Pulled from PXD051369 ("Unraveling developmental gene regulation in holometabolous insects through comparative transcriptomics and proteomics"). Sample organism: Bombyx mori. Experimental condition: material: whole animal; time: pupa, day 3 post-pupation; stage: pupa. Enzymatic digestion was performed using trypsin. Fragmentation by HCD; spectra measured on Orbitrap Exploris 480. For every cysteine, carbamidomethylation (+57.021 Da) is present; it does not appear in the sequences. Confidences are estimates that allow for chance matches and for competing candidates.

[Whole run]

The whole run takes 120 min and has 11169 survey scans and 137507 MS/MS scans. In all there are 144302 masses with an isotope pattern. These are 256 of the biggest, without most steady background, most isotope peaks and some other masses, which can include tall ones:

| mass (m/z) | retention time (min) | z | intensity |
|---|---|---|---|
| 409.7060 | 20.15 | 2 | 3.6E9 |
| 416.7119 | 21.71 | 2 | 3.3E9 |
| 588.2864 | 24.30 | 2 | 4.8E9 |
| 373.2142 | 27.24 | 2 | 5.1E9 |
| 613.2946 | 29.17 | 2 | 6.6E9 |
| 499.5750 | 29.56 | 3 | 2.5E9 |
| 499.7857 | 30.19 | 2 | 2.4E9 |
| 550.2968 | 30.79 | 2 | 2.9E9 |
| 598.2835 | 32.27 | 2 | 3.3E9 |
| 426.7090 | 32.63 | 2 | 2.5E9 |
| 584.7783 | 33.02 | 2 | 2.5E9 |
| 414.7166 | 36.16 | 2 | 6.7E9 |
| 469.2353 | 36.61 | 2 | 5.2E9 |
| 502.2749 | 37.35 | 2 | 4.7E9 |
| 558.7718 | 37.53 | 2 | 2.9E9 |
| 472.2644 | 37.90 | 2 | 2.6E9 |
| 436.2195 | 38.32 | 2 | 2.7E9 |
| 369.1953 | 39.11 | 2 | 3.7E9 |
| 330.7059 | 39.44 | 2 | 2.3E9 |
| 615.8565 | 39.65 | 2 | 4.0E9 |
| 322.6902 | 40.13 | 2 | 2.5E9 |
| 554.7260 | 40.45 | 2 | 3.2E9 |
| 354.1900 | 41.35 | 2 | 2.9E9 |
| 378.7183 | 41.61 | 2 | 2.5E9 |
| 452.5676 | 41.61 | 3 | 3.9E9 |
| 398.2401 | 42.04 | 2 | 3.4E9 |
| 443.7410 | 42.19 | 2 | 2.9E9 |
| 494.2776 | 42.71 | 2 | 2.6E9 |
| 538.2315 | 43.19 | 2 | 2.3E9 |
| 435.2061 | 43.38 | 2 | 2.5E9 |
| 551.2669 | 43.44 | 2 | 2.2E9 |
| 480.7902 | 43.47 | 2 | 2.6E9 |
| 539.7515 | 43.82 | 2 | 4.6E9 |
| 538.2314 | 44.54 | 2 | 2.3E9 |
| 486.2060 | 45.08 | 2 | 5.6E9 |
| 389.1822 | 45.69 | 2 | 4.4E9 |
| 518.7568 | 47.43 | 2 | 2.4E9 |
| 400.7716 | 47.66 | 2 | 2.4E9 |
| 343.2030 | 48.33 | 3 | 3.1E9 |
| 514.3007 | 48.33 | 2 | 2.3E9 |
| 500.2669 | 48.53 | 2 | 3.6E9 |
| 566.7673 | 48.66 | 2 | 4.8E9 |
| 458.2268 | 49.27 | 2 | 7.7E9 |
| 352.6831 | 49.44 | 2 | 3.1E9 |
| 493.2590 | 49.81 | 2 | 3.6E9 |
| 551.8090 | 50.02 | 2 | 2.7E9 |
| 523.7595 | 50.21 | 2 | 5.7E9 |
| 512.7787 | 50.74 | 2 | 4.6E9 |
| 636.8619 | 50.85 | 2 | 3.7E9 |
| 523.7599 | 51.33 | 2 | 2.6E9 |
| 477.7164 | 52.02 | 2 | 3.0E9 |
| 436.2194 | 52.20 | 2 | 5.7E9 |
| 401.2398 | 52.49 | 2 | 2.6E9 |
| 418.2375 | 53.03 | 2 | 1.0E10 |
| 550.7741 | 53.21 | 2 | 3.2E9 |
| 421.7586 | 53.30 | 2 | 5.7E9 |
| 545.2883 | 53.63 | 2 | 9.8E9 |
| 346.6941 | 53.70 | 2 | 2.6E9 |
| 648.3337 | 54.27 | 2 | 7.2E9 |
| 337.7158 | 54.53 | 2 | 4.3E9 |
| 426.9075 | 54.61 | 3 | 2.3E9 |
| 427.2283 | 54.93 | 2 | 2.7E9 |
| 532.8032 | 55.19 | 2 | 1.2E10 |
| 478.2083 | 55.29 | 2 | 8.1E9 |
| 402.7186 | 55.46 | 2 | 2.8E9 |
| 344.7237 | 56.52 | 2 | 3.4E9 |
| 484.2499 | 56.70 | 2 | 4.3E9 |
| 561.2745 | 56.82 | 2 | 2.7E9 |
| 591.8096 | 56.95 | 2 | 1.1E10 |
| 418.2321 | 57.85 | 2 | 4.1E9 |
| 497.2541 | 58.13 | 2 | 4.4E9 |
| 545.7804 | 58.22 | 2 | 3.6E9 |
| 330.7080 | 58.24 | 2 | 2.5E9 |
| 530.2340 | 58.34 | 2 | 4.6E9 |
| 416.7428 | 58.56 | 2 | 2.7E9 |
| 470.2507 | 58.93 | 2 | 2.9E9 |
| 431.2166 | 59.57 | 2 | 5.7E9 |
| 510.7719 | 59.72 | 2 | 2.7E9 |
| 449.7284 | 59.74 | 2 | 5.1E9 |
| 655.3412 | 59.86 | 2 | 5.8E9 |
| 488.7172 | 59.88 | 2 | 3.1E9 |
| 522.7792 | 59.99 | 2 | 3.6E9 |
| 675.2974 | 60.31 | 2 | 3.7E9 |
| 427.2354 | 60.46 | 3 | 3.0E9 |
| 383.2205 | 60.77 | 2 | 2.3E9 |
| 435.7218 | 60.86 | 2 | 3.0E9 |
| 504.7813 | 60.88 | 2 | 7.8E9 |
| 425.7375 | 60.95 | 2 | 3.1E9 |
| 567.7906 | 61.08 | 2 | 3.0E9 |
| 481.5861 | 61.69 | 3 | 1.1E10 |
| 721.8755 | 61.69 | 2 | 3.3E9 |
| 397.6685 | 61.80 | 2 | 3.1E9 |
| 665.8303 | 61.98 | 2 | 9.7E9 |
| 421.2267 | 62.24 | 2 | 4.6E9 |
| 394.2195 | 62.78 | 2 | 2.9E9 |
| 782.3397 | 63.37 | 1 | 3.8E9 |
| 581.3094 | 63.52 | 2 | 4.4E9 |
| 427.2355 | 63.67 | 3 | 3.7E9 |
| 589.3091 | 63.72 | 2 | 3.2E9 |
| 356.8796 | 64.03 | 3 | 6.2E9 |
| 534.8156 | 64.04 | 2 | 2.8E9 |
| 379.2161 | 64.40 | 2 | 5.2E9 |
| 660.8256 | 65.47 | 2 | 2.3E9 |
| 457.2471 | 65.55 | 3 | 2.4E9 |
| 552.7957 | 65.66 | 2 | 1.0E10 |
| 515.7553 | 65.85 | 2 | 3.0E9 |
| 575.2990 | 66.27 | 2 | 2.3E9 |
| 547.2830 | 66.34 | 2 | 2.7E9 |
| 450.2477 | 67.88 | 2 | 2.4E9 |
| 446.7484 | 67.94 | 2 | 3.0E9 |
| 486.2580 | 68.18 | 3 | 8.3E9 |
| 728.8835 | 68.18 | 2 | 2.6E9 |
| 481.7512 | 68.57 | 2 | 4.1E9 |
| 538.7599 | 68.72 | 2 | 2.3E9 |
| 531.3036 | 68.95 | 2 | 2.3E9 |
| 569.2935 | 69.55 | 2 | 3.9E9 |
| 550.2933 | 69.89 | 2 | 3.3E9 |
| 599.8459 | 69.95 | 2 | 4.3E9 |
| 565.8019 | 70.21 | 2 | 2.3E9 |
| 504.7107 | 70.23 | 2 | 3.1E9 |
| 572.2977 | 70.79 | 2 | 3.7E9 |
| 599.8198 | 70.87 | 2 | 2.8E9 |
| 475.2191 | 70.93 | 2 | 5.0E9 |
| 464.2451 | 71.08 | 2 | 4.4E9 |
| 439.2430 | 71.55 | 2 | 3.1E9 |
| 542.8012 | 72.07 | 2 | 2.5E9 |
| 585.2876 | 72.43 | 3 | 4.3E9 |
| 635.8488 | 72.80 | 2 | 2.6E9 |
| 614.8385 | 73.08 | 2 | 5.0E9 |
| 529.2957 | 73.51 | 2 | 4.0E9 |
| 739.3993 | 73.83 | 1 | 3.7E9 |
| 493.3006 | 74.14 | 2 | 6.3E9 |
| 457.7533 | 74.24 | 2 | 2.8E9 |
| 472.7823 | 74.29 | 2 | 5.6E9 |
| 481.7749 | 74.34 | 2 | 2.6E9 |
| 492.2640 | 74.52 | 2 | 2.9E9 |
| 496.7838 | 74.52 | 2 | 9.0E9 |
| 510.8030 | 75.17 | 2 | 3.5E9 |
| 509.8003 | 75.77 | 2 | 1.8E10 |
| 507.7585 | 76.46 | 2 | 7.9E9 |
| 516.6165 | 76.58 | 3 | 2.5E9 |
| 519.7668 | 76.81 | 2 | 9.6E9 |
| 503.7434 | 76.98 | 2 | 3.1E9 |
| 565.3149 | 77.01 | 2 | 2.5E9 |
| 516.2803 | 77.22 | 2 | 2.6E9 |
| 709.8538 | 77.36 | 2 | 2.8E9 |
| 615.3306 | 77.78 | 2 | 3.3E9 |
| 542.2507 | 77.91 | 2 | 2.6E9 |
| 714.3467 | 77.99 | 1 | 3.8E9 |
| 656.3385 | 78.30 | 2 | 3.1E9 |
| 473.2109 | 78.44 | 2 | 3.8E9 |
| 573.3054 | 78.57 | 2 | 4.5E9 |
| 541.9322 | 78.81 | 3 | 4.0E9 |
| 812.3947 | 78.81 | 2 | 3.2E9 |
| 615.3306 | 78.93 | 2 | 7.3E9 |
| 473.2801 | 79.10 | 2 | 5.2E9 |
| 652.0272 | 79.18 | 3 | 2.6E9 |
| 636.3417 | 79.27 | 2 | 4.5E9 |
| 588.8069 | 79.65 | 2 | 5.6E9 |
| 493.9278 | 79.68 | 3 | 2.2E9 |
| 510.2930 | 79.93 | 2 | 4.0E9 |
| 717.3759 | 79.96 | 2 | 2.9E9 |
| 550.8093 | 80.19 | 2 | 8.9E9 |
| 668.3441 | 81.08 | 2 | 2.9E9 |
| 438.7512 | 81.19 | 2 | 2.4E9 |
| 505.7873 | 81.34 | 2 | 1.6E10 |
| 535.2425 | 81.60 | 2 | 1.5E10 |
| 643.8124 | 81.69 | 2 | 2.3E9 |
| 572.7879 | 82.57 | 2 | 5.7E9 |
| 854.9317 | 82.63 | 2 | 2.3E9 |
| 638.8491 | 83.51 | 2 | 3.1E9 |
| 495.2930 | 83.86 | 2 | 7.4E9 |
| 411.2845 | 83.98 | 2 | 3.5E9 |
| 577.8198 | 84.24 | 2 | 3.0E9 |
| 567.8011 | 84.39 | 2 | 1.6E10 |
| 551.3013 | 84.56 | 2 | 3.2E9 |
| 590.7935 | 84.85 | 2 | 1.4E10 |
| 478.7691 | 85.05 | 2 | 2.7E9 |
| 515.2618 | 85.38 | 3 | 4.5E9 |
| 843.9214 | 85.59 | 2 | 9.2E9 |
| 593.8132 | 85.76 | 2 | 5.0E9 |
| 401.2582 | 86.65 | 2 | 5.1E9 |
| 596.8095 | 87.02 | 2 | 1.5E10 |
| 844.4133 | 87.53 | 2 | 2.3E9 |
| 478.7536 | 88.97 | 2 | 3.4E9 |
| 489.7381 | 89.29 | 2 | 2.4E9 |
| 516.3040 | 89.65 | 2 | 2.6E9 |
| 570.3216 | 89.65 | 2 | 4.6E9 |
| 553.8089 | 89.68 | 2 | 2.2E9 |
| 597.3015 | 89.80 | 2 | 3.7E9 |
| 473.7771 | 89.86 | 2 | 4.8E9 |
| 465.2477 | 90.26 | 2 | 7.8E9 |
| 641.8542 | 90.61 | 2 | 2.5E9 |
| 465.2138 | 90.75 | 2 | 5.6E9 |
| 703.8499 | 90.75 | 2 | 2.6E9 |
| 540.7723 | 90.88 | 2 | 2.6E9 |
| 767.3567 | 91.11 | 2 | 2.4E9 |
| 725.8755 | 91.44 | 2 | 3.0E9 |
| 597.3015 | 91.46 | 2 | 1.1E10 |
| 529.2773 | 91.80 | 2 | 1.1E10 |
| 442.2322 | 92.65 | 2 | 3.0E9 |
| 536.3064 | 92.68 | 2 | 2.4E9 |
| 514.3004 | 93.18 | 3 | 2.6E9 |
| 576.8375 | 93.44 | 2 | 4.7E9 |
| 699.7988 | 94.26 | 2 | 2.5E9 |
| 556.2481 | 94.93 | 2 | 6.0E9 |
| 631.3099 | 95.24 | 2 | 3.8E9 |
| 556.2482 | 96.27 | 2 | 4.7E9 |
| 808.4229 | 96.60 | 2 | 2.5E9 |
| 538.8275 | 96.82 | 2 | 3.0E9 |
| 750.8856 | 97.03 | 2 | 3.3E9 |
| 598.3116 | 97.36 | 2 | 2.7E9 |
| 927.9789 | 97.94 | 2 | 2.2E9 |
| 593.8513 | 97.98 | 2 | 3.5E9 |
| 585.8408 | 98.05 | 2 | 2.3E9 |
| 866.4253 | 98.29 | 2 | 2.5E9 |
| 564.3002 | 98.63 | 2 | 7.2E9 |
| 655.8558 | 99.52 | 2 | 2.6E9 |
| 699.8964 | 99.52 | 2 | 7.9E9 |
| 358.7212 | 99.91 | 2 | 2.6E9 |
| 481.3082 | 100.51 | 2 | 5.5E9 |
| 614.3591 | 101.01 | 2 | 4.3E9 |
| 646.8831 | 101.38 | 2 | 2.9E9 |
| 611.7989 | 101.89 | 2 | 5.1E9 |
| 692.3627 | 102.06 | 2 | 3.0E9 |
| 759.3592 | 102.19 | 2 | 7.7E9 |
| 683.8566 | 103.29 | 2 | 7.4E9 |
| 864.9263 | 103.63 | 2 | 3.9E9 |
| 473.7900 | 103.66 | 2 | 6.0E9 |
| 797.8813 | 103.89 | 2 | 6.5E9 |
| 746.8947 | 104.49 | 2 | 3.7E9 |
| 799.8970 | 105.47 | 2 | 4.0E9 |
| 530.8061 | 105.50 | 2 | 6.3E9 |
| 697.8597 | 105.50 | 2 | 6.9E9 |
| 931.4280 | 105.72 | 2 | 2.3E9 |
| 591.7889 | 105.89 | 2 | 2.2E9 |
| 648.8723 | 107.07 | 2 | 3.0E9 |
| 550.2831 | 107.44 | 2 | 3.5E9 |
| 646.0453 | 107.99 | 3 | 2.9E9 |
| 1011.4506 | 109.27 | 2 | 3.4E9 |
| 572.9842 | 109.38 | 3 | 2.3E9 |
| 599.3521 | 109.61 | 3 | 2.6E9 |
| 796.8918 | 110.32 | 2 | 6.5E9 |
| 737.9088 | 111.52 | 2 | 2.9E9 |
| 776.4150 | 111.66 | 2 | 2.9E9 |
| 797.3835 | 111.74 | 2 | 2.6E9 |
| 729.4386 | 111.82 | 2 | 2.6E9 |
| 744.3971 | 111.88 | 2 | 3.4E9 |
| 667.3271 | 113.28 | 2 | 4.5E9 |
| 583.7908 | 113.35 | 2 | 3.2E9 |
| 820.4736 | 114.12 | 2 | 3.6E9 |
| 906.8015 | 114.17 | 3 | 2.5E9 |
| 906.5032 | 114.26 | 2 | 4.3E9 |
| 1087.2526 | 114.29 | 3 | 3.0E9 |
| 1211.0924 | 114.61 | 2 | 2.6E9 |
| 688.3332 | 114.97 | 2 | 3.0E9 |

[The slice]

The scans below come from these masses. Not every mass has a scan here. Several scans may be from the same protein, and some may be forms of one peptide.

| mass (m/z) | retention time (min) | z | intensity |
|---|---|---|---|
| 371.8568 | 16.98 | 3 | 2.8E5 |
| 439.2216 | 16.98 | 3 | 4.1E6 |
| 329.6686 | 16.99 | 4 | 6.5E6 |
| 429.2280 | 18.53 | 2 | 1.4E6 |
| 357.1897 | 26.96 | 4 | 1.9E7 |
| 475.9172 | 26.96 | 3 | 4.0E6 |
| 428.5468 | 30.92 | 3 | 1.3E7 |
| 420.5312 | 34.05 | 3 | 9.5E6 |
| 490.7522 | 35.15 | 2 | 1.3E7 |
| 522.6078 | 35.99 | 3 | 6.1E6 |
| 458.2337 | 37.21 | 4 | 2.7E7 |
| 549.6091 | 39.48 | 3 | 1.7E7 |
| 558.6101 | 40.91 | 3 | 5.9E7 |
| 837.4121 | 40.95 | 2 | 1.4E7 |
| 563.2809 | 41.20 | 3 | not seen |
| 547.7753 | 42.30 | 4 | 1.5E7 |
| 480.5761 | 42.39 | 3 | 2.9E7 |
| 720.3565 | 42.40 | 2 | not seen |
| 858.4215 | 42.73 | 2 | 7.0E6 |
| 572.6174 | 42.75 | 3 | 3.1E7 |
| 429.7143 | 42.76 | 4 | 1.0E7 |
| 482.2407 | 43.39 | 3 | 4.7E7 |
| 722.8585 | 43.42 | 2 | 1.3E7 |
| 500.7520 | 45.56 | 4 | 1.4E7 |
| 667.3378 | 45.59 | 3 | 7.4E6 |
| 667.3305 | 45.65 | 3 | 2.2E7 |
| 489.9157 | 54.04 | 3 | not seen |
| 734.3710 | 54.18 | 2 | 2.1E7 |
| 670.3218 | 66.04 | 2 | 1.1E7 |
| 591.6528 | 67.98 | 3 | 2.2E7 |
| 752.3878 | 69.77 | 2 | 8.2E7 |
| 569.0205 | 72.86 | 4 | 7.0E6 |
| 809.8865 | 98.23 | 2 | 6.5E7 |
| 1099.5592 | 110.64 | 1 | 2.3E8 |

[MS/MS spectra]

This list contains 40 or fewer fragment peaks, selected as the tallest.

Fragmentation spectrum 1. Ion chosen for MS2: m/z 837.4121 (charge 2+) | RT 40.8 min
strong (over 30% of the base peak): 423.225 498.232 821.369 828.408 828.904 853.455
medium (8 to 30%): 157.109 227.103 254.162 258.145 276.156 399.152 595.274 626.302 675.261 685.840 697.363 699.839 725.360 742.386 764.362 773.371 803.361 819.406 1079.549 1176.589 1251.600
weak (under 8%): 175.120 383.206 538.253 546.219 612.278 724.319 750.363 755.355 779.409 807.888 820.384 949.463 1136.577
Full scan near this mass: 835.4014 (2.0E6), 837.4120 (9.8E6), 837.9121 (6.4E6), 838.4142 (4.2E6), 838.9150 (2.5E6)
Call: RPEDNLKPEGDFEK
Posterior probability: 0.99
Competing matches: none close
Source protein: Titin (A0A8R2R2V0)
Peak labels: 276.16 (y2+), 423.23 (y3+), 538.25 (y4+), 595.27 (y5+), 724.32 (y6+), 821.37 (y7+), 949.46 (y8+), 1176.59 (y10+), 254.16 (b2+), 383.21 (b3+), 498.23 (b4+), 612.28 (b5+), 725.36 (b6+), 853.46 (b7+), 1079.55 (b9+), 1136.58 (b10+), 1251.60 (b11+), 626.30 (b11++), 699.84 (b12++), 764.36 (b13++), 258.15 (y2-H2O+), 803.36 (y7-H2O+), 750.36 (y13-H2O++), 755.36 (b13-H2O++), 697.36 (a6+), 828.41 (parent-H2O++), 828.90 (parent-NH3++), 227.10 (int(PE)), 399.15 (int(PEGD)), 546.22 (int(PEGDF)), 675.26 (int(PEGDFE))

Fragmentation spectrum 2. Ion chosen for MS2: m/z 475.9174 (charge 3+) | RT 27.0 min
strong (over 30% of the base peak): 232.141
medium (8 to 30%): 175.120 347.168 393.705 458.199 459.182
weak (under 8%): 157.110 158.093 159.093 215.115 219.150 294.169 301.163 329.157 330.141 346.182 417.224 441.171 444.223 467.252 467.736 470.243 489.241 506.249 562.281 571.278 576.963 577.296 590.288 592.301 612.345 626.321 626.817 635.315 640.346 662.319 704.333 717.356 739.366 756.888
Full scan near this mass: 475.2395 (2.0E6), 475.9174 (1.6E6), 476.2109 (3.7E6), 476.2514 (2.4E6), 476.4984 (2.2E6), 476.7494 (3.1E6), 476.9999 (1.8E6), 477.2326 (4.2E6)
Call: RKPEEWRPGDR
Posterior probability: 0.99
Competing matches: none close
Source protein: Titin (A0A8R2R2V0)
Peak labels: 175.12 (y1+), 347.17 (y3+), 444.22 (y4+), 393.71 (y6++), 571.28 (y9++), 635.32 (y10++), 640.35 (b5+), 626.32 (b10++), 157.11 (y1-H2O+), 158.09 (y1-NH3+), 329.16 (y3-H2O+), 330.14 (y3-NH3+), 626.82 (y10-NH3++), 470.24 (parent-NH3+++), 159.09 (imm(W))

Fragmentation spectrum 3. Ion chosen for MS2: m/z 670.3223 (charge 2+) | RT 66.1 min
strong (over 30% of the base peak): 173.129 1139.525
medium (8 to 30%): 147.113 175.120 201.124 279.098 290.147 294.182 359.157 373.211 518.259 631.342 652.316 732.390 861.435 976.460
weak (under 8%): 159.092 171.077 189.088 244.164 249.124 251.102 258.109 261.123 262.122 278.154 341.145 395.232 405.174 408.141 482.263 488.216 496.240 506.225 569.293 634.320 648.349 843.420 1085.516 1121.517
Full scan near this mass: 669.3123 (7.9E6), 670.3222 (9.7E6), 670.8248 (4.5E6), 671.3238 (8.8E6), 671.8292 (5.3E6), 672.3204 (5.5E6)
Call: TVYDETIIDDR
Posterior probability: 0.99
Competing matches: none close
Source protein: Titin (A0A8R2R2V0)
Peak labels: 175.12 (y1+), 290.15 (y2+), 405.17 (y3+), 518.26 (y4+), 631.34 (y5+), 732.39 (y6+), 861.44 (y7+), 976.46 (y8+), 1139.53 (y9+), 201.12 (b2+), 843.42 (y7-H2O+), 1121.52 (y9-H2O+), 173.13 (a2+), 251.10 (int(YD-CO)), 279.10 (int(YD)), 408.14 (int(YDE))

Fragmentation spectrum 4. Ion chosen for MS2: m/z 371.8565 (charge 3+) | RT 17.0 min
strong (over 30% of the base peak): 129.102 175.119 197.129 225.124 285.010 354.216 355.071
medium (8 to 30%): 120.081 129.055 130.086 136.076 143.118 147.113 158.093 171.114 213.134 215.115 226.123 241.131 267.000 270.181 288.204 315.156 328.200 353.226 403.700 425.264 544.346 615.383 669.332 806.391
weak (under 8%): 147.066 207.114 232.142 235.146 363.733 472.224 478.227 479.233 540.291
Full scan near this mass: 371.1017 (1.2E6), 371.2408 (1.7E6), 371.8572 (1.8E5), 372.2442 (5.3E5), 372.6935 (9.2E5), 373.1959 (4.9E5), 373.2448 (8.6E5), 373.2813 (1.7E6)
Call: AVHHEDHLR
Posterior probability: 0.99
Competing matches: none close
Source protein: Titin (A0A8R2R2V0)
Peak labels: 175.12 (y1+), 288.20 (y2+), 425.26 (y3+), 213.13 (y3++), 540.29 (y4+), 669.33 (y5+), 806.39 (y6+), 403.70 (y6++), 472.22 (y7++), 315.16 (y7+++), 171.11 (b2+), 158.09 (y1-NH3+), 143.12 (a2+)

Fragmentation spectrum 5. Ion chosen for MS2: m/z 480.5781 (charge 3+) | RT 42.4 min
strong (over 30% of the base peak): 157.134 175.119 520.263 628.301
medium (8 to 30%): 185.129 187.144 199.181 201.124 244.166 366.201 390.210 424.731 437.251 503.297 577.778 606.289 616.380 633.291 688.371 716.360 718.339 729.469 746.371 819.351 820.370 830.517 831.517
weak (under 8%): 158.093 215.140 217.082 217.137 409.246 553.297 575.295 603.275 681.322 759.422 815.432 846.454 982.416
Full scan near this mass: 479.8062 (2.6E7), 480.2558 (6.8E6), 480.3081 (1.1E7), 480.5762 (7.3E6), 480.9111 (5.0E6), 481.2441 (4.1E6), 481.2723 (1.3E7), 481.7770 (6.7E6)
Call: AITDTTREDYVR
Posterior probability: 0.99
Competing matches: none close
Source protein: Titin (A0A8R2R2V0)
Peak labels: 175.12 (y1+), 437.25 (y3+), 681.32 (y5+), 520.26 (y8++), 577.78 (y9++), 628.30 (y10++), 185.13 (b2+), 158.09 (y1-NH3+), 157.13 (a2+), 187.14 (int(IT-CO)), 215.14 (int(IT)), 217.08 (int(TD))
Likely co-fragmented peptide: KTLLIGASR (2+, m/z 479.81): 390.21 (y4+), 503.30 (y5+), 616.38 (y6+), 729.47 (y7+), 830.52 (y8+)

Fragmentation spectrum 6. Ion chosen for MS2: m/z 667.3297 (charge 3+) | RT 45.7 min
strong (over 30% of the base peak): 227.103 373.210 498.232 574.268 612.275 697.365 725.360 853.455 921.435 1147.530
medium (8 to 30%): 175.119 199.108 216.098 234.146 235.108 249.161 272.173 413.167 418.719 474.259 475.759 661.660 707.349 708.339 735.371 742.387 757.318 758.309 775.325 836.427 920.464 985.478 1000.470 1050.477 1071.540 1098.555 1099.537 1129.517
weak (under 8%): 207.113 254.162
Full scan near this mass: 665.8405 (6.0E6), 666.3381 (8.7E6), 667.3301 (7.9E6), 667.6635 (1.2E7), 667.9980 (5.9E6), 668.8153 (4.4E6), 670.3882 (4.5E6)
Call: RPEDNLKPEGEFNTPEK
Posterior probability: 0.99
Competing matches: none close
Source protein: Titin (A0A8R2R2V0)
Peak labels: 373.21 (y3+), 474.26 (y4+), 735.37 (y6+), 921.44 (y8+), 1050.48 (y9+), 1147.53 (y10+), 574.27 (y10++), 254.16 (b2+), 498.23 (b4+), 612.28 (b5+), 725.36 (b6+), 853.46 (b7+), 475.76 (b8++), 1129.52 (y10-H2O+), 707.35 (b6-H2O+), 708.34 (b6-NH3+), 836.43 (b7-NH3+), 418.72 (b7-NH3++), 697.37 (a6+), 661.66 (parent-NH3+++), 199.11 (int(TP)), 216.10 (int(NT)), 227.10 (int(PE)), 413.17 (int(PEGE))

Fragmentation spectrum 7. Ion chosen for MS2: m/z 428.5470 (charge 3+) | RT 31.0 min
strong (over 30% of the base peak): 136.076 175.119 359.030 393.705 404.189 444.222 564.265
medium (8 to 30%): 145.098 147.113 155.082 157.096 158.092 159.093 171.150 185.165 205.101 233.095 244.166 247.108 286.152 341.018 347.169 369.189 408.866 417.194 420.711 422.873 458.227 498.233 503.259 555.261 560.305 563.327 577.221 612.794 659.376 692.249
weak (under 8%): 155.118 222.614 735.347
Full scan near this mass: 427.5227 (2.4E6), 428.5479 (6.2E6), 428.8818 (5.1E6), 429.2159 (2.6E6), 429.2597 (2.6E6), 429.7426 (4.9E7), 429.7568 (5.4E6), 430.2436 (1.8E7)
Call: RPDEWRPGDR
Posterior probability: 0.99
Competing matches: none close
Source protein: Titin (A0A8R2R2V0)
Peak labels: 175.12 (y1+), 347.17 (y3+), 444.22 (y4+), 222.61 (y4++), 393.71 (y6++), 458.23 (y7++), 564.27 (y9++), 369.19 (b3+), 498.23 (b4+), 420.71 (b6++), 555.26 (b9++), 158.09 (y1-NH3+), 422.87 (parent-NH3+++), 155.08 (int(PG)), 159.09 (imm(W))

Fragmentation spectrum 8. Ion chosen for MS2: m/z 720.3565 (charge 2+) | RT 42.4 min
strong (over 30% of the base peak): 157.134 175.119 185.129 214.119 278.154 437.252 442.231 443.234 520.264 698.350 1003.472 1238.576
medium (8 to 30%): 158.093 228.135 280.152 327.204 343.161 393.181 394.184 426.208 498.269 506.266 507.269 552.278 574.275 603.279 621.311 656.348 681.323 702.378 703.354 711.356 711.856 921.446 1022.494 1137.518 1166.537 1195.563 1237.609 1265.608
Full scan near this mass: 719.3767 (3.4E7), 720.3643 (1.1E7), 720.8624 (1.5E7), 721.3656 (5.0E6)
Same neutral mass as scan 5, at another charge and at about the same time. Shared peaks include that scan's b2+, y1+, y3+, y5+ and y8++.
Call: AITDTTREDYVR
Posterior probability: 0.90
Competing matches: none close
Source protein: Titin (A0A8R2R2V0)
Peak labels: 175.12 (y1+), 437.25 (y3+), 552.28 (y4+), 681.32 (y5+), 520.26 (y8++), 185.13 (b2+), 1003.47 (b9+), 1166.54 (b10+), 1265.61 (b11+), 158.09 (y1-NH3+), 921.45 (y7-NH3+), 1022.49 (y8-NH3+), 1137.52 (y9-NH3+), 1238.58 (y10-NH3+), 157.13 (a2+), 1237.61 (a11+), 711.36 (parent-H2O++), 711.86 (parent-NH3++)

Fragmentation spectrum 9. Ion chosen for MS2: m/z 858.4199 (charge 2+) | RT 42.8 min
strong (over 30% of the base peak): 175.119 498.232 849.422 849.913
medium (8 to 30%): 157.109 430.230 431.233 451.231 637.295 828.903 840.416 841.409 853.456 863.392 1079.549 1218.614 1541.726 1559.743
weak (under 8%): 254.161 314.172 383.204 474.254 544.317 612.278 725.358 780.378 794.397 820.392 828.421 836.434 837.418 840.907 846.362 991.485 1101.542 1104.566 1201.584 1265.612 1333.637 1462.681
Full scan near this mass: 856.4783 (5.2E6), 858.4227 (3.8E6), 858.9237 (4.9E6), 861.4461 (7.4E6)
Call: RPEDNLKPEGEFER
Posterior probability: 0.99
Competing matches: none close
Source protein: Titin (A0A8R2R2V0)
Peak labels: 175.12 (y1+), 451.23 (y3+), 637.30 (y5+), 863.39 (y7+), 991.49 (y8+), 1104.57 (y9+), 1218.61 (y10+), 1333.64 (y11+), 1462.68 (y12+), 1559.74 (y13+), 780.38 (y13++), 254.16 (b2+), 383.20 (b3+), 498.23 (b4+), 612.28 (b5+), 725.36 (b6+), 853.46 (b7+), 1079.55 (b9+), 1265.61 (b11+), 1541.73 (b13+), 157.11 (y1-H2O+), 846.36 (y7-NH3+), 1201.58 (y10-NH3+), 836.43 (b7-NH3+), 849.42 (parent-H2O++), 849.91 (parent-NH3++)

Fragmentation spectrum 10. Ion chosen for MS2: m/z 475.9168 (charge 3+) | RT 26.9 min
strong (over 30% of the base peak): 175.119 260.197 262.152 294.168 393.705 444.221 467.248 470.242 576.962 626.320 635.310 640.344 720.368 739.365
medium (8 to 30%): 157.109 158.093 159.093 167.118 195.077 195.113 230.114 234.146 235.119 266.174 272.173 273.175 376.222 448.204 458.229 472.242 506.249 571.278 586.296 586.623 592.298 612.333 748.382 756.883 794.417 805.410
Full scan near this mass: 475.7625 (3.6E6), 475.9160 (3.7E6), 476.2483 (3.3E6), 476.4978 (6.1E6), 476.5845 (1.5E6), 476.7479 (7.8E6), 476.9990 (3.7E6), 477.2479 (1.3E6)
The same precursor as scan 2 and at about the same time. The peaks in common include scan 2's b5+, b10++, y1+, y4+, y6++ and y9++.
Call: RKPEEWRPGDR
Posterior probability: 0.99
Competing matches: none close
Source protein: Titin (A0A8R2R2V0)
Peak labels: 175.12 (y1+), 444.22 (y4+), 393.71 (y6++), 458.23 (y7++), 571.28 (y9++), 640.34 (b5+), 626.32 (b10++), 157.11 (y1-H2O+), 158.09 (y1-NH3+), 470.24 (parent-NH3+++), 159.09 (imm(W))

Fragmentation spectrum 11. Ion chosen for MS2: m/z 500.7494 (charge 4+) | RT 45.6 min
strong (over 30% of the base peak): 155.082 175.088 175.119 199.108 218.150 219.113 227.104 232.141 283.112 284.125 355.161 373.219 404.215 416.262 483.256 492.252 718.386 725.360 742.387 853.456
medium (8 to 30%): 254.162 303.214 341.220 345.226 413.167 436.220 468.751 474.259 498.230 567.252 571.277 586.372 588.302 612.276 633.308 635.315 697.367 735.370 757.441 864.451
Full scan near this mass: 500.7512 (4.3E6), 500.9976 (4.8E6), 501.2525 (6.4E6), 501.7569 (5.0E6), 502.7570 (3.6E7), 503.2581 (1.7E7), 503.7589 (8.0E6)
Same neutral mass as scan 6, at another charge and at about the same time. Shared peaks include that scan's b2+, b4+, b5+, b6+, b7+, y4+ and y6+.
Call: RPEDNLKPEGEFNTPEK
Posterior probability: 0.99
Competing matches: none close
Source protein: Titin (A0A8R2R2V0)
Peak labels: 474.26 (y4+), 588.30 (y5+), 735.37 (y6+), 254.16 (b2+), 498.23 (b4+), 612.28 (b5+), 725.36 (b6+), 853.46 (b7+), 633.31 (b11++), 571.28 (y5-NH3+), 697.37 (a6+)

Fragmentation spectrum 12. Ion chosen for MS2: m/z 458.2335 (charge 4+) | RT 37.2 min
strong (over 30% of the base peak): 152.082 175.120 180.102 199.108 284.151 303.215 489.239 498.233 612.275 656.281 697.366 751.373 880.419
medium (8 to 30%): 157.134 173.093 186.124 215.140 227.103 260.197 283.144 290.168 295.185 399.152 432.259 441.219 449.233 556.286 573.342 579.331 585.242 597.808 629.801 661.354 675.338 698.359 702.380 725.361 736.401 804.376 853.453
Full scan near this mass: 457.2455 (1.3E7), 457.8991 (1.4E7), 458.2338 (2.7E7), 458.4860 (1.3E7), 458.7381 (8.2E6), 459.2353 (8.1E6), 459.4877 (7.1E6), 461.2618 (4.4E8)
Relative to scan 1, the neutral mass is about 156.10 Da heavier. Shared peaks include that scan's b4+, b5+, b6+ and b7+. Moved by the same mass: that scan's y2+ to 432.26 (y3+ here), y3+ to 579.33 (y4+ here), y5+ to 751.37 (y6+ here), y6+ to 880.42 (y7+ here).
Call: RPEDNLKPEGDFEKR
Posterior probability: 0.99
Competing matches: none close
Source protein: Titin (A0A8R2R2V0)
Peak labels: 175.12 (y1+), 303.22 (y2+), 432.26 (y3+), 579.33 (y4+), 290.17 (y4++), 751.37 (y6+), 880.42 (y7+), 489.24 (y8++), 498.23 (b4+), 612.28 (b5+), 725.36 (b6+), 853.45 (b7+), 697.37 (a6+), 399.15 (int(PEGD))

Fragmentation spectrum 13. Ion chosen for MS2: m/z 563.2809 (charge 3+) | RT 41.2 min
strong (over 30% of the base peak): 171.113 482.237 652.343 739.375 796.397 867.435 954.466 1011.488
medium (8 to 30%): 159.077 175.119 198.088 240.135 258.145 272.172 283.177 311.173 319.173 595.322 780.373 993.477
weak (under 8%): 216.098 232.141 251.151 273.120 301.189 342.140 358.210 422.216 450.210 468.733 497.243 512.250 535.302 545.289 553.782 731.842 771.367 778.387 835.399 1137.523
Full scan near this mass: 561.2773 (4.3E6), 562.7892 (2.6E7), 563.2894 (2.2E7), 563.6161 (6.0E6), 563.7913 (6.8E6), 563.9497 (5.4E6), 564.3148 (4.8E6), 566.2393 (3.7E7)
Call: KPEDNLRPEGEFEK
Posterior probability: 0.90
Competing matches: none close
Source protein: Titin (A0A8R2R2V0)
Peak labels: 835.40 (y7+), 731.84 (y12++), 780.37 (y13++), 771.37 (b13++), 258.15 (y2-H2O+)
Likely co-fragmented peptide: IGSAGSGIYSGR (2+, m/z 562.79): 171.11 (b2+), 175.12 (y1+), 232.14 (y2+), 319.17 (y3+), 482.24 (y4+), 595.32 (y5+), 652.34 (y6+), 739.38 (y7+), 796.40 (y8+), 867.44 (y9+), 954.47 (y10+), 1011.49 (y11+)

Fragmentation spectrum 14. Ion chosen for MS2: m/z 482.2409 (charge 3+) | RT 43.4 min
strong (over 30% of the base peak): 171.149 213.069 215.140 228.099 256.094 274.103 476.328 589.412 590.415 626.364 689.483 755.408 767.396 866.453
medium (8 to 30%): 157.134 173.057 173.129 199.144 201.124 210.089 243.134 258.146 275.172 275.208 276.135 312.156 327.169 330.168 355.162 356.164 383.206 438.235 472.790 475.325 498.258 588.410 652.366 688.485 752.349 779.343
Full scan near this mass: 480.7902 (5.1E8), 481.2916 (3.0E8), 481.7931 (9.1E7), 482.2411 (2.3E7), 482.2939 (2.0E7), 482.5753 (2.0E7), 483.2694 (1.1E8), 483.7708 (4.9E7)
Call: LEGDFQEPERPK
Posterior probability: 0.90
Competing matches: none close
Source protein: Titin (A0A8R2R2V0)
Peak labels: 626.36 (y5+), 755.41 (y6+), 243.13 (b2+), 866.45 (y7-NH3+), 215.14 (a2+)

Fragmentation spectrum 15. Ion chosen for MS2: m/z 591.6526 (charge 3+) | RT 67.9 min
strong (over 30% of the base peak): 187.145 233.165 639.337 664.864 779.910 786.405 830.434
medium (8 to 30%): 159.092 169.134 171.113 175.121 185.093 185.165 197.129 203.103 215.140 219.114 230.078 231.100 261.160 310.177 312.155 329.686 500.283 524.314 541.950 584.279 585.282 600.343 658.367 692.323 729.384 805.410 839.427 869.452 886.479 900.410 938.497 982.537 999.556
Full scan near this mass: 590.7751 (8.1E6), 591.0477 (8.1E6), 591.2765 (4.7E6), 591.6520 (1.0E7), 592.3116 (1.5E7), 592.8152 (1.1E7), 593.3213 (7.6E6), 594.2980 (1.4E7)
Call: ITTEETVIIDETRPR
Posterior probability: 0.99
Competing matches: none close
Source protein: Titin (A0A8R2R2V0)
Peak labels: 175.12 (y1+), 658.37 (y5+), 329.69 (y5++), 886.48 (y7+), 999.56 (y8+), 500.28 (y8++), 600.34 (y10++), 664.86 (y11++), 729.38 (y12++), 779.91 (y13++), 830.43 (y14++), 215.14 (b2+), 197.13 (b2-H2O+), 187.15 (a2+), 185.09 (int(TT-H2O)), 203.10 (int(TT)), 231.10 (int(TE))

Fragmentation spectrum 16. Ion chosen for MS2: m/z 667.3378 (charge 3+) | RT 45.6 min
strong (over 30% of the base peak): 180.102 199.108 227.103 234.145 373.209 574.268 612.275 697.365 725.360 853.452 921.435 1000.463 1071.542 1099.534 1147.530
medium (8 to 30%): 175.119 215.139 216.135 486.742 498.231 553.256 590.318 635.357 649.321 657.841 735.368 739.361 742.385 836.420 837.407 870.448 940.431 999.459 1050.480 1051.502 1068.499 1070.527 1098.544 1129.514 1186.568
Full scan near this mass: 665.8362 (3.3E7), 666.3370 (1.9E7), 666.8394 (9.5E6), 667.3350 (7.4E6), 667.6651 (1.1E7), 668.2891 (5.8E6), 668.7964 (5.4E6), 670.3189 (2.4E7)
Same neutral mass as scan 11, in a different charge state and at about the same time. Recurring here: scan 11's b4+, b5+, b6+, b7+ and y6+.
Call: RPEDNLKPEGEFNTPEK
Posterior probability: 0.90
Competing matches: none close
Source protein: Titin (A0A8R2R2V0)
Peak labels: 373.21 (y3+), 735.37 (y6+), 921.44 (y8+), 1050.48 (y9+), 1147.53 (y10+), 574.27 (y10++), 498.23 (b4+), 612.28 (b5+), 725.36 (b6+), 853.45 (b7+), 1129.51 (y10-H2O+), 697.37 (a6+), 199.11 (int(TP)), 227.10 (int(PE))

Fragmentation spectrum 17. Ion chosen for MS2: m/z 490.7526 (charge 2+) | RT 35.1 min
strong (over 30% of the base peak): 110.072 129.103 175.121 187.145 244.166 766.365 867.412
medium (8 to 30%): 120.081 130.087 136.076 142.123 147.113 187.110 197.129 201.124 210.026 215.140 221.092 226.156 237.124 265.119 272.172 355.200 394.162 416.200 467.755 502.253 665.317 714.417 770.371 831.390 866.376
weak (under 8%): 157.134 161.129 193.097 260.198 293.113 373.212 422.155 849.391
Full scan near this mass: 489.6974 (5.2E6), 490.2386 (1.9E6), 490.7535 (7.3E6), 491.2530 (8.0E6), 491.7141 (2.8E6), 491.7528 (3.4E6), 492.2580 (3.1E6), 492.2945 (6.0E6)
Call: ITTYEEPK
Posterior probability: 0.99
Competing matches: none close
Source protein: Titin (A0A8R2R2V0)
Peak labels: 147.11 (y1+), 244.17 (y2+), 373.21 (y3+), 502.25 (y4+), 665.32 (y5+), 766.37 (y6+), 867.41 (y7+), 215.14 (b2+), 129.10 (y1-H2O+), 130.09 (y1-NH3+), 226.16 (y2-H2O+), 355.20 (y3-H2O+), 197.13 (b2-H2O+), 187.15 (a2+), 237.12 (int(TY-CO)), 265.12 (int(TY)), 293.11 (int(YE)), 394.16 (int(TYE)), 422.16 (int(YEE)), 136.08 (imm(Y))

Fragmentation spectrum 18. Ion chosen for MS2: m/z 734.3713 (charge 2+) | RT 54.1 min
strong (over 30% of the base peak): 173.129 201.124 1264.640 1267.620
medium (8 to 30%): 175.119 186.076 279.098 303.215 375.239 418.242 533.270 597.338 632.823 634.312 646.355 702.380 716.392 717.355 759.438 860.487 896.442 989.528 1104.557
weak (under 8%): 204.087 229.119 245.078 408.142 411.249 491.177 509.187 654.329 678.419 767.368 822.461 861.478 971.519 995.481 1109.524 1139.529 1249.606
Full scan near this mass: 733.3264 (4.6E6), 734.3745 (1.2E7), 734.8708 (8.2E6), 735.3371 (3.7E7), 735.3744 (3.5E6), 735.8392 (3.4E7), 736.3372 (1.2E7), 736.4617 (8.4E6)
Compared with scan 3, the neutral mass is about 128.10 Da heavier. The peaks in common include scan 3's b2+. Shifted by that mass: scan 3's y1+ to 303.22 (y2+ here), y2+ to 418.24 (y3+ here), y3+ to 533.27 (y4+ here), y4+ to 646.36 (y5+ here), y5+ to 759.44 (y6+ here).
Call: TVYDETIIDDRK
Posterior probability: 0.99
Competing matches: none close
Source protein: Titin (A0A8R2R2V0)
Peak labels: 303.22 (y2+), 418.24 (y3+), 533.27 (y4+), 646.36 (y5+), 759.44 (y6+), 860.49 (y7+), 989.53 (y8+), 1104.56 (y9+), 1267.62 (y10+), 634.31 (y10++), 201.12 (b2+), 971.52 (y8-H2O+), 1249.61 (y10-H2O+), 173.13 (a2+), 229.12 (int(ID)), 245.08 (int(DE)), 279.10 (int(YD)), 408.14 (int(YDE)), 509.19 (int(YDET))

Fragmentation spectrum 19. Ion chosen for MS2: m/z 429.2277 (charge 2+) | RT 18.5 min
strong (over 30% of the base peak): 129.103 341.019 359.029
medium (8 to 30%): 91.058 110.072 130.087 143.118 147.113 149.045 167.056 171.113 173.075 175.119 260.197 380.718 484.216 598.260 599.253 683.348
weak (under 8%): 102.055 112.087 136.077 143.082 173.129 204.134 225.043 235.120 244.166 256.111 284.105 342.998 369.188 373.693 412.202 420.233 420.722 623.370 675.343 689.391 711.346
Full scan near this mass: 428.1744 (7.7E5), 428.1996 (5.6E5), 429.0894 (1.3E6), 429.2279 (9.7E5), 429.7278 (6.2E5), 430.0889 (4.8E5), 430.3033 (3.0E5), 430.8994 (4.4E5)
Call: RPDDNLK
Posterior probability: 0.99
Competing matches: none close
Source protein: Titin (A0A8R2R2V0)
Peak labels: 147.11 (y1+), 260.20 (y2+), 369.19 (b3+), 484.22 (b4+), 598.26 (b5+), 711.35 (b6+), 129.10 (y1-H2O+), 130.09 (y1-NH3+), 683.35 (a6+), 112.09 (imm(R-NH3))

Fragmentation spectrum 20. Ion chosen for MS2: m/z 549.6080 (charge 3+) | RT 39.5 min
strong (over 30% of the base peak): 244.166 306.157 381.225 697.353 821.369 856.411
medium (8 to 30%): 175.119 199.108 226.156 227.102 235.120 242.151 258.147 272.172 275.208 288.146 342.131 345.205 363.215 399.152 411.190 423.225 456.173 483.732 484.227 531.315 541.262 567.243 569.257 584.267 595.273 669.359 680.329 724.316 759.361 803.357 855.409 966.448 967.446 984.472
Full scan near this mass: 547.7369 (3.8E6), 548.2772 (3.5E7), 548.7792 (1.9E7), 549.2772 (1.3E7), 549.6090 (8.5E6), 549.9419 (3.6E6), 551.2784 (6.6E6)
Call: KPEDNLKPEGDFEK isolated at M+1
Posterior probability: 0.99
Competing matches: none close
Source protein: Titin (A0A8R2R2V0)
Peak labels: 423.23 (y3+), 595.27 (y5+), 724.32 (y6+), 821.37 (y7+), 411.19 (y7++), 759.36 (y13++), 226.16 (b2+), 584.27 (b5+), 697.35 (b6+), 258.15 (y2-H2O+), 803.36 (y7-H2O+), 227.10 (b4-NH3++), 567.24 (b5-NH3+), 680.33 (b6-NH3+), 669.36 (a6+), 342.13 (int(PED)), 399.15 (int(PEGD)), 456.17 (int(PEDN)), 569.26 (int(PEDNL))

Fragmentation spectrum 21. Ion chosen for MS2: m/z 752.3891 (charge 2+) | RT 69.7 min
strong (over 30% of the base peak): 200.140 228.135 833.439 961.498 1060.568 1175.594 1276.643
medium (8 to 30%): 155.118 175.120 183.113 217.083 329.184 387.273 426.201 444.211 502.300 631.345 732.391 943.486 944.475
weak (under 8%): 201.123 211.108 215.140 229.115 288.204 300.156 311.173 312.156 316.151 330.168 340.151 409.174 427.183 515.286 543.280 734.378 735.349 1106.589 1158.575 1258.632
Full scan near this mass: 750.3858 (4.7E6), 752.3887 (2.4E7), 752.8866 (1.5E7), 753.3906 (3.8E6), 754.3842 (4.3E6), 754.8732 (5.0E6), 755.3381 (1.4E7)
Call: NLTDVQTTEDVIR
Posterior probability: 0.99
Competing matches: none close
Source protein: Titin (A0A8R2R2V0)
Peak labels: 175.12 (y1+), 288.20 (y2+), 387.27 (y3+), 502.30 (y4+), 631.35 (y5+), 732.39 (y6+), 833.44 (y7+), 961.50 (y8+), 1060.57 (y9+), 1175.59 (y10+), 1276.64 (y11+), 228.14 (b2+), 329.18 (b3+), 444.21 (b4+), 543.28 (b5+), 943.49 (y8-H2O+), 944.48 (y8-NH3+), 1158.58 (y10-NH3+), 1258.63 (y11-H2O+), 211.11 (b2-NH3+), 311.17 (b3-H2O+), 312.16 (b3-NH3+), 426.20 (b4-H2O+), 427.18 (b4-NH3+), 200.14 (a2+), 515.29 (a5+), 215.14 (int(LT)), 217.08 (int(TD)), 316.15 (int(TDV)), 330.17 (int(LTD))

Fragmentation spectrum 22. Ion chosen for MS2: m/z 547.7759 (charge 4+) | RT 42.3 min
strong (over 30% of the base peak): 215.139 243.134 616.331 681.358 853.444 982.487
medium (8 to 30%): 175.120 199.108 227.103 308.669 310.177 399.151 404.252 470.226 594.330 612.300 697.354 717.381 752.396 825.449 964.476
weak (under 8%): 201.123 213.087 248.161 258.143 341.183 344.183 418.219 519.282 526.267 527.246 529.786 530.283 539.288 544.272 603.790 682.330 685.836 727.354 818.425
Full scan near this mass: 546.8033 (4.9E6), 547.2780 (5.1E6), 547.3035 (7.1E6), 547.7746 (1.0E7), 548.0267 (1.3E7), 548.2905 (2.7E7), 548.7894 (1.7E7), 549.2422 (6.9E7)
Call: KPEDNLKPEGDFTTPDKEK
Posterior probability: 0.99
Competing matches: none close
Source protein: Titin (A0A8R2R2V0)
Peak labels: 404.25 (y3+), 519.28 (y4+), 616.33 (y5+), 308.67 (y5++), 717.38 (y6+), 818.43 (y7+), 682.33 (y12++), 470.23 (b4+), 697.35 (b6+), 825.45 (b7+), 612.30 (b11++), 685.84 (b12++), 258.14 (y2-H2O+), 227.10 (b4-NH3++), 603.79 (b11-NH3++), 727.35 (b13-H2O++), 341.18 (int(PDK)), 399.15 (int(PEGD))
Likely co-fragmented peptide: IETASGNLYK (2+, m/z 548.29): 243.13 (b2+), 310.18 (y2+), 344.18 (b3+), 594.33 (y5+), 681.36 (y6+), 752.40 (y7+), 853.44 (y8+), 982.49 (y9+)

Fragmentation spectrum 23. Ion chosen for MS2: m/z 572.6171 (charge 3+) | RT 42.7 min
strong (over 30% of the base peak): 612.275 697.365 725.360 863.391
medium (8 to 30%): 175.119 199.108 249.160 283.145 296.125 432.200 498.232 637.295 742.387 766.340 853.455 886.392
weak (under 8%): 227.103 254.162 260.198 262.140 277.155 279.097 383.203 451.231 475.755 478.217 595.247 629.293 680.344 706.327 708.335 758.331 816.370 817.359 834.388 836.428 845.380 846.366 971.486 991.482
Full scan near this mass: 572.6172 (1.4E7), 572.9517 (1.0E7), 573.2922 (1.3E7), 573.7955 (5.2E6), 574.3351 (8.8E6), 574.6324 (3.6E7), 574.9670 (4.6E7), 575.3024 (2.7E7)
Same neutral mass as scan 9, at another charge and at about the same time. Shared peaks include that scan's b5+, b6+, b7+, y1+, y3+, y5+, y7+ and y8+.
Call: RPEDNLKPEGEFER
Posterior probability: 0.99
Competing matches: none close
Source protein: Titin (A0A8R2R2V0)
Peak labels: 175.12 (y1+), 451.23 (y3+), 637.30 (y5+), 766.34 (y6+), 863.39 (y7+), 432.20 (y7++), 991.48 (y8+), 254.16 (b2+), 383.20 (b3+), 498.23 (b4+), 612.28 (b5+), 725.36 (b6+), 853.46 (b7+), 475.76 (b8++), 845.38 (y7-H2O+), 846.37 (y7-NH3+), 595.25 (b5-NH3+), 708.34 (b6-NH3+), 836.43 (b7-NH3+), 697.37 (a6+), 199.11 (int(PE-CO)), 227.10 (int(PE))

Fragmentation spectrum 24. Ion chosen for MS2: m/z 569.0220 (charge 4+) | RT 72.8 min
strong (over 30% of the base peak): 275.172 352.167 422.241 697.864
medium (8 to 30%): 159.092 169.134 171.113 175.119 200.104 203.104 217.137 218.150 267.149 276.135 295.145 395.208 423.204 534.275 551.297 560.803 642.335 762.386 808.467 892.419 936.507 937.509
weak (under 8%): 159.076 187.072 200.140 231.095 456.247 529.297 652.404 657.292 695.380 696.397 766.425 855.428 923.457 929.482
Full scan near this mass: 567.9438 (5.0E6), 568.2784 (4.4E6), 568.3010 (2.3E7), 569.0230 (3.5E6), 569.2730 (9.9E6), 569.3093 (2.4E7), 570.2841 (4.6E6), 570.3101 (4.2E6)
Call: TEGEFWEPEKEPWRPAER
Posterior probability: 0.90
Competing matches: none close
Source protein: Titin (A0A8R2R2V0)
Peak labels: 175.12 (y1+), 456.25 (y7++), 697.86 (y11++), 762.39 (y12++), 855.43 (y13++), 231.10 (b2+), 203.10 (a2+), 159.09 (imm(W))

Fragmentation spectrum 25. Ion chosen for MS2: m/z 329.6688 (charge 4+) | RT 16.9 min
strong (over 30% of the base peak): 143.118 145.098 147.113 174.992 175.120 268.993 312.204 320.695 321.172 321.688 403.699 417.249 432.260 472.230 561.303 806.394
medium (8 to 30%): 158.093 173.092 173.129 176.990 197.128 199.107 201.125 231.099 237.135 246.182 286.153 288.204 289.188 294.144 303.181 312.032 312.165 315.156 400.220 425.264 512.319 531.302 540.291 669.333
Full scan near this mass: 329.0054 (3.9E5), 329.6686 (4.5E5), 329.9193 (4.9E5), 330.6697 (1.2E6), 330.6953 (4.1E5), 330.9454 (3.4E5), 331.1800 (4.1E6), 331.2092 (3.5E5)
Against scan 4, the neutral mass is about 202.10 Da heavier. The two peak together, so the shorter may have broken off the longer in the ion source. The peaks in common include scan 4's y2+, y3+, y4+, y5+, y6+, y6++, y7++ and y7+++.
Call: TTAVHHEDHLR
Posterior probability: 0.99
Competing matches: none close
Source protein: Titin (A0A8R2R2V0)
Peak labels: 175.12 (y1+), 288.20 (y2+), 425.26 (y3+), 540.29 (y4+), 669.33 (y5+), 806.39 (y6+), 403.70 (y6++), 472.23 (y7++), 315.16 (y7+++), 158.09 (y1-NH3+)

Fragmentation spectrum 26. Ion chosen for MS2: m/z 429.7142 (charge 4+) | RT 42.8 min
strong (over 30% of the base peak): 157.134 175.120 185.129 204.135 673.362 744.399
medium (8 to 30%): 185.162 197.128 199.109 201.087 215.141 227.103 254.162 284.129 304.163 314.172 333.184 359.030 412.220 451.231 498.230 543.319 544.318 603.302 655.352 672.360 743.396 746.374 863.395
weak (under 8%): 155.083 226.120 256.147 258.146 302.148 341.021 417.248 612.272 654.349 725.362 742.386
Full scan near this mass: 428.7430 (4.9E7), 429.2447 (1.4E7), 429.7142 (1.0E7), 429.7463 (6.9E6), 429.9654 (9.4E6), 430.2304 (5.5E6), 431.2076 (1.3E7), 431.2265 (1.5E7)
The same neutral mass as scan 23, in a different charge state and at about the same time. Recurring here: that scan's b2+, b4+, b5+, b6+, y1+, y3+ and y7+.
Call: RPEDNLKPEGEFER
Posterior probability: 0.90
Competing matches: none close
Source protein: Titin (A0A8R2R2V0)
Peak labels: 175.12 (y1+), 304.16 (y2+), 451.23 (y3+), 226.12 (y3++), 863.40 (y7+), 254.16 (b2+), 498.23 (b4+), 612.27 (b5+), 725.36 (b6+)

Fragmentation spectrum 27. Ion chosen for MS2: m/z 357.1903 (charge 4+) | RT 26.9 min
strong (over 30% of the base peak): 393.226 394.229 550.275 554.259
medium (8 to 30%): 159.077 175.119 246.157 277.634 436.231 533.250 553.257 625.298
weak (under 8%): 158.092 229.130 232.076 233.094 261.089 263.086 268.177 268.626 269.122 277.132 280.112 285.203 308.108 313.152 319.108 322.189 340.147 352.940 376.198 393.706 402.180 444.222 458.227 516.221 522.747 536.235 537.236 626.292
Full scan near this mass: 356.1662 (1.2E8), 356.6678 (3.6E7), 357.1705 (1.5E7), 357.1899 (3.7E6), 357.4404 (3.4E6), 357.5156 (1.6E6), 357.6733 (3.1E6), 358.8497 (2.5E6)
The same neutral mass as scan 2, at another charge and at about the same time. Recurring here: that scan's y1+, y4+ and y6++.
Call: RKPEEWRPGDR
Posterior probability: 0.90
Competing matches: none close
Source protein: Titin (A0A8R2R2V0)
Peak labels: 175.12 (y1+), 444.22 (y4+), 393.71 (y6++), 458.23 (y7++), 522.75 (y8++), 285.20 (b2+), 158.09 (y1-NH3+), 268.18 (b2-NH3+)

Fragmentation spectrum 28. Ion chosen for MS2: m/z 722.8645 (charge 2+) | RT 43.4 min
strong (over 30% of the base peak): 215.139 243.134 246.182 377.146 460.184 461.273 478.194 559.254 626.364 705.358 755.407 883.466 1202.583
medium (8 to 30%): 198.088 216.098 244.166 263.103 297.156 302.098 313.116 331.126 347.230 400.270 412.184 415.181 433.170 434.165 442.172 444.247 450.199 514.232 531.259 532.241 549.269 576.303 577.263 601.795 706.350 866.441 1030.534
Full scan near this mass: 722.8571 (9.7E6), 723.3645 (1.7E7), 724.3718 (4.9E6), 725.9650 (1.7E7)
The same neutral mass as scan 14, in a different charge state and at about the same time. The peaks in common include scan 14's b2+, y5+ and y6+.
Call: LEGDFQEPERPK
Posterior probability: 0.90
Competing matches: none close
Source protein: Titin (A0A8R2R2V0)
Peak labels: 244.17 (y2+), 400.27 (y3+), 626.36 (y5+), 755.41 (y6+), 883.47 (y7+), 1030.53 (y8+), 1202.58 (y10+), 601.80 (y10++), 243.13 (b2+), 415.18 (b4+), 866.44 (y7-NH3+), 215.14 (a2+), 302.10 (int(EGD))

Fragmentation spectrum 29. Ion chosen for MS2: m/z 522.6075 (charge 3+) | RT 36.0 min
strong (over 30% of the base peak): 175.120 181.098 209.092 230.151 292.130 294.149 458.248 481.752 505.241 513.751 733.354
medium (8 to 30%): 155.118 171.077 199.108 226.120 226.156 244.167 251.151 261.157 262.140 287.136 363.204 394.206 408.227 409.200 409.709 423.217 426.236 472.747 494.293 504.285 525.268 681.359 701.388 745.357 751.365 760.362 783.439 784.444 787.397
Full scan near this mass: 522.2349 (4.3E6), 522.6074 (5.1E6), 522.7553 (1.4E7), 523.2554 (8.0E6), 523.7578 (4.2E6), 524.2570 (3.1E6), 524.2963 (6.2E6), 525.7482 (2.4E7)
Call: KITTYEEPKVDDK
Posterior probability: 0.90
Competing matches: none close
Source protein: Titin (A0A8R2R2V0)
Peak labels: 262.14 (y2+), 701.39 (y6+), 481.75 (b8++), 472.75 (b8-H2O++)

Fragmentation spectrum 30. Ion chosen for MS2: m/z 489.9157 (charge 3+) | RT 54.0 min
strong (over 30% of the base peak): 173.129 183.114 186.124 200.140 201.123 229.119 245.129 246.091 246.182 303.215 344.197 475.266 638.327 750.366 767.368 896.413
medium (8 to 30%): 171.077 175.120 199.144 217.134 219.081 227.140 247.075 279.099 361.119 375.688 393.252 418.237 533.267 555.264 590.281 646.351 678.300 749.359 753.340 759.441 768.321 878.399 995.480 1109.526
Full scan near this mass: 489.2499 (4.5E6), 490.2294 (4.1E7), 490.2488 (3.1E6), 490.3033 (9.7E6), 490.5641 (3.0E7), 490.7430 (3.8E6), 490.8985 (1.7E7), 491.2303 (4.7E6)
The same neutral mass as scan 18, at another charge and at about the same time. The peaks in common include scan 18's b2+, y2+, y3+, y4+, y5+ and y6+.
Call: TVYDETIIDDRK
Posterior probability: 0.99
Competing matches: none close
Source protein: Titin (A0A8R2R2V0)
Peak labels: 303.22 (y2+), 418.24 (y3+), 533.27 (y4+), 646.35 (y5+), 759.44 (y6+), 201.12 (b2+), 183.11 (b2-H2O+), 173.13 (a2+)
Likely co-fragmented peptide: LDMNVEEYGDRK (3+, m/z 490.23): 229.12 (b2+), 638.33 (y5+), 767.37 (y6+), 896.41 (y7+), 995.48 (y8+), 1109.53 (y9+)

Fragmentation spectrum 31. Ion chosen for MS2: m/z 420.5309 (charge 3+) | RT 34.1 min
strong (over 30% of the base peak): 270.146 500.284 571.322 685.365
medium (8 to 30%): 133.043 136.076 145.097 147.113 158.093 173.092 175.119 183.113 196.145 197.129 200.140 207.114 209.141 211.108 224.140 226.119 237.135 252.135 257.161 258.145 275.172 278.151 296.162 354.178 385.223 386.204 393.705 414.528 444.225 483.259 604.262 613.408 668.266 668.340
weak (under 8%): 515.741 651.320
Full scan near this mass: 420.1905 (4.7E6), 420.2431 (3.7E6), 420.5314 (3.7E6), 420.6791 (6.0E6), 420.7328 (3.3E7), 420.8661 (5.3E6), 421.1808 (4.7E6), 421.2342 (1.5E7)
Call: QTDEWRPGDR
Posterior probability: 0.90
Competing matches: none close
Source protein: Titin (A0A8R2R2V0)
Peak labels: 175.12 (y1+), 444.23 (y4+), 393.71 (y6++), 515.74 (y8++), 158.09 (y1-NH3+), 414.53 (parent-H2O+++)

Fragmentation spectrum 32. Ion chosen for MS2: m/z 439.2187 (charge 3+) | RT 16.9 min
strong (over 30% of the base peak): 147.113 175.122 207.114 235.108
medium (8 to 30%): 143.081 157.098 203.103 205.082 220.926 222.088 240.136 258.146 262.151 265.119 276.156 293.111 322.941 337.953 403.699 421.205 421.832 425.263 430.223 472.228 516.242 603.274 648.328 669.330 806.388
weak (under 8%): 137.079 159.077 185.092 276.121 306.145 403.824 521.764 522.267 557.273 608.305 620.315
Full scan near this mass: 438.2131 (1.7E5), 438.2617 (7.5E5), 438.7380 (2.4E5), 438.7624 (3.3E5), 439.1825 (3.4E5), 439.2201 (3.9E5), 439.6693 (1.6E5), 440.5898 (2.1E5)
The same neutral mass as scan 25, in a different charge state and at about the same time. The peaks in common include that scan's y1+, y3+, y5+, y6+, y6++ and y7++.
Call: TTAVHHEDHLR
Posterior probability: 0.90
Competing matches: none close
Source protein: Titin (A0A8R2R2V0)
Peak labels: 175.12 (y1+), 425.26 (y3+), 669.33 (y5+), 806.39 (y6+), 403.70 (y6++), 472.23 (y7++), 521.76 (y8++), 557.27 (y9++), 203.10 (b2+), 185.09 (b2-H2O+), 522.27 (y8++ 13C)

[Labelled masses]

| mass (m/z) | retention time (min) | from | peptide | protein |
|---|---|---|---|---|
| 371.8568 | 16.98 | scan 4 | AVHHEDHLR | Titin (A0A8R2R2V0) |
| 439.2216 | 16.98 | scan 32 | TTAVHHEDHLR | Titin (A0A8R2R2V0) |
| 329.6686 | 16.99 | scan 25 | TTAVHHEDHLR | Titin (A0A8R2R2V0) |
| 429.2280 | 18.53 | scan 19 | RPDDNLK | Titin (A0A8R2R2V0) |
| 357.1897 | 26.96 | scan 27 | RKPEEWRPGDR | Titin (A0A8R2R2V0) |
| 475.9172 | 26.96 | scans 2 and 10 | RKPEEWRPGDR | Titin (A0A8R2R2V0) |
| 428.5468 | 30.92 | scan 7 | RPDEWRPGDR | Titin (A0A8R2R2V0) |
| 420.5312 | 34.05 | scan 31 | QTDEWRPGDR | Titin (A0A8R2R2V0) |
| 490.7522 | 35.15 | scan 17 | ITTYEEPK | Titin (A0A8R2R2V0) |
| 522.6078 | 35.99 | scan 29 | KITTYEEPKVDDK | Titin (A0A8R2R2V0) |
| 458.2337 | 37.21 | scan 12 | RPEDNLKPEGDFEKR | Titin (A0A8R2R2V0) |
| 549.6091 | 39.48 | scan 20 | KPEDNLKPEGDFEK isolated at M+1 | Titin (A0A8R2R2V0) |
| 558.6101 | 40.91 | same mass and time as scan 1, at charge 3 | RPEDNLKPEGDFEK | Titin (A0A8R2R2V0) |
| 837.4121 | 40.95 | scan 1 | RPEDNLKPEGDFEK | Titin (A0A8R2R2V0) |
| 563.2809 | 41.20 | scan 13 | KPEDNLRPEGEFEK | Titin (A0A8R2R2V0) |
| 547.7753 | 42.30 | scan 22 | KPEDNLKPEGDFTTPDKEK | Titin (A0A8R2R2V0) |
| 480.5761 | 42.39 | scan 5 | AITDTTREDYVR | Titin (A0A8R2R2V0) |
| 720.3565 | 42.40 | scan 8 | AITDTTREDYVR | Titin (A0A8R2R2V0) |
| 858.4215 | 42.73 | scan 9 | RPEDNLKPEGEFER | Titin (A0A8R2R2V0) |
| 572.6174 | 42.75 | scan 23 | RPEDNLKPEGEFER | Titin (A0A8R2R2V0) |
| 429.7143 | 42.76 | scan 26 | RPEDNLKPEGEFER | Titin (A0A8R2R2V0) |
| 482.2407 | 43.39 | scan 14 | LEGDFQEPERPK | Titin (A0A8R2R2V0) |
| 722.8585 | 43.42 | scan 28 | LEGDFQEPERPK | Titin (A0A8R2R2V0) |
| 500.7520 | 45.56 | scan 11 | RPEDNLKPEGEFNTPEK | Titin (A0A8R2R2V0) |
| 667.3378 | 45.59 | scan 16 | RPEDNLKPEGEFNTPEK | Titin (A0A8R2R2V0) |
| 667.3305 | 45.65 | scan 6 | RPEDNLKPEGEFNTPEK | Titin (A0A8R2R2V0) |
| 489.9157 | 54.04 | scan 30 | TVYDETIIDDRK | Titin (A0A8R2R2V0) |
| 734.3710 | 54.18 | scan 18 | TVYDETIIDDRK | Titin (A0A8R2R2V0) |
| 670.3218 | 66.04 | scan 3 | TVYDETIIDDR | Titin (A0A8R2R2V0) |
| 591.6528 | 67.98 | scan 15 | ITTEETVIIDETRPR | Titin (A0A8R2R2V0) |
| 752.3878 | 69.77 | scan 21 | NLTDVQTTEDVIR | Titin (A0A8R2R2V0) |
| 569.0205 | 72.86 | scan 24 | TEGEFWEPEKEPWRPAER | Titin (A0A8R2R2V0) |
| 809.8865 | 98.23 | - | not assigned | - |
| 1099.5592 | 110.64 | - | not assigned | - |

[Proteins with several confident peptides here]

- Scans 1, 2, 3, 4, 5, 6, 7, 8, 9, 10, 11, 12, 13, 14, 15, 16, 17, 18, 19, 20, 21, 22, 23, 24, 25, 26, 27, 28, 29, 30, 31 and 32: 22 peptides of Titin (A0A8R2R2V0). These scans cover residues 910-922, 938-950, 958-981, 988-1002, 1062-1084, 1095-1119, 1124-1140, 1153-1166, 1182-1206, 1211-1235, 1240-1258, 1269-1282 and 1284-1293 of its 4171 residues.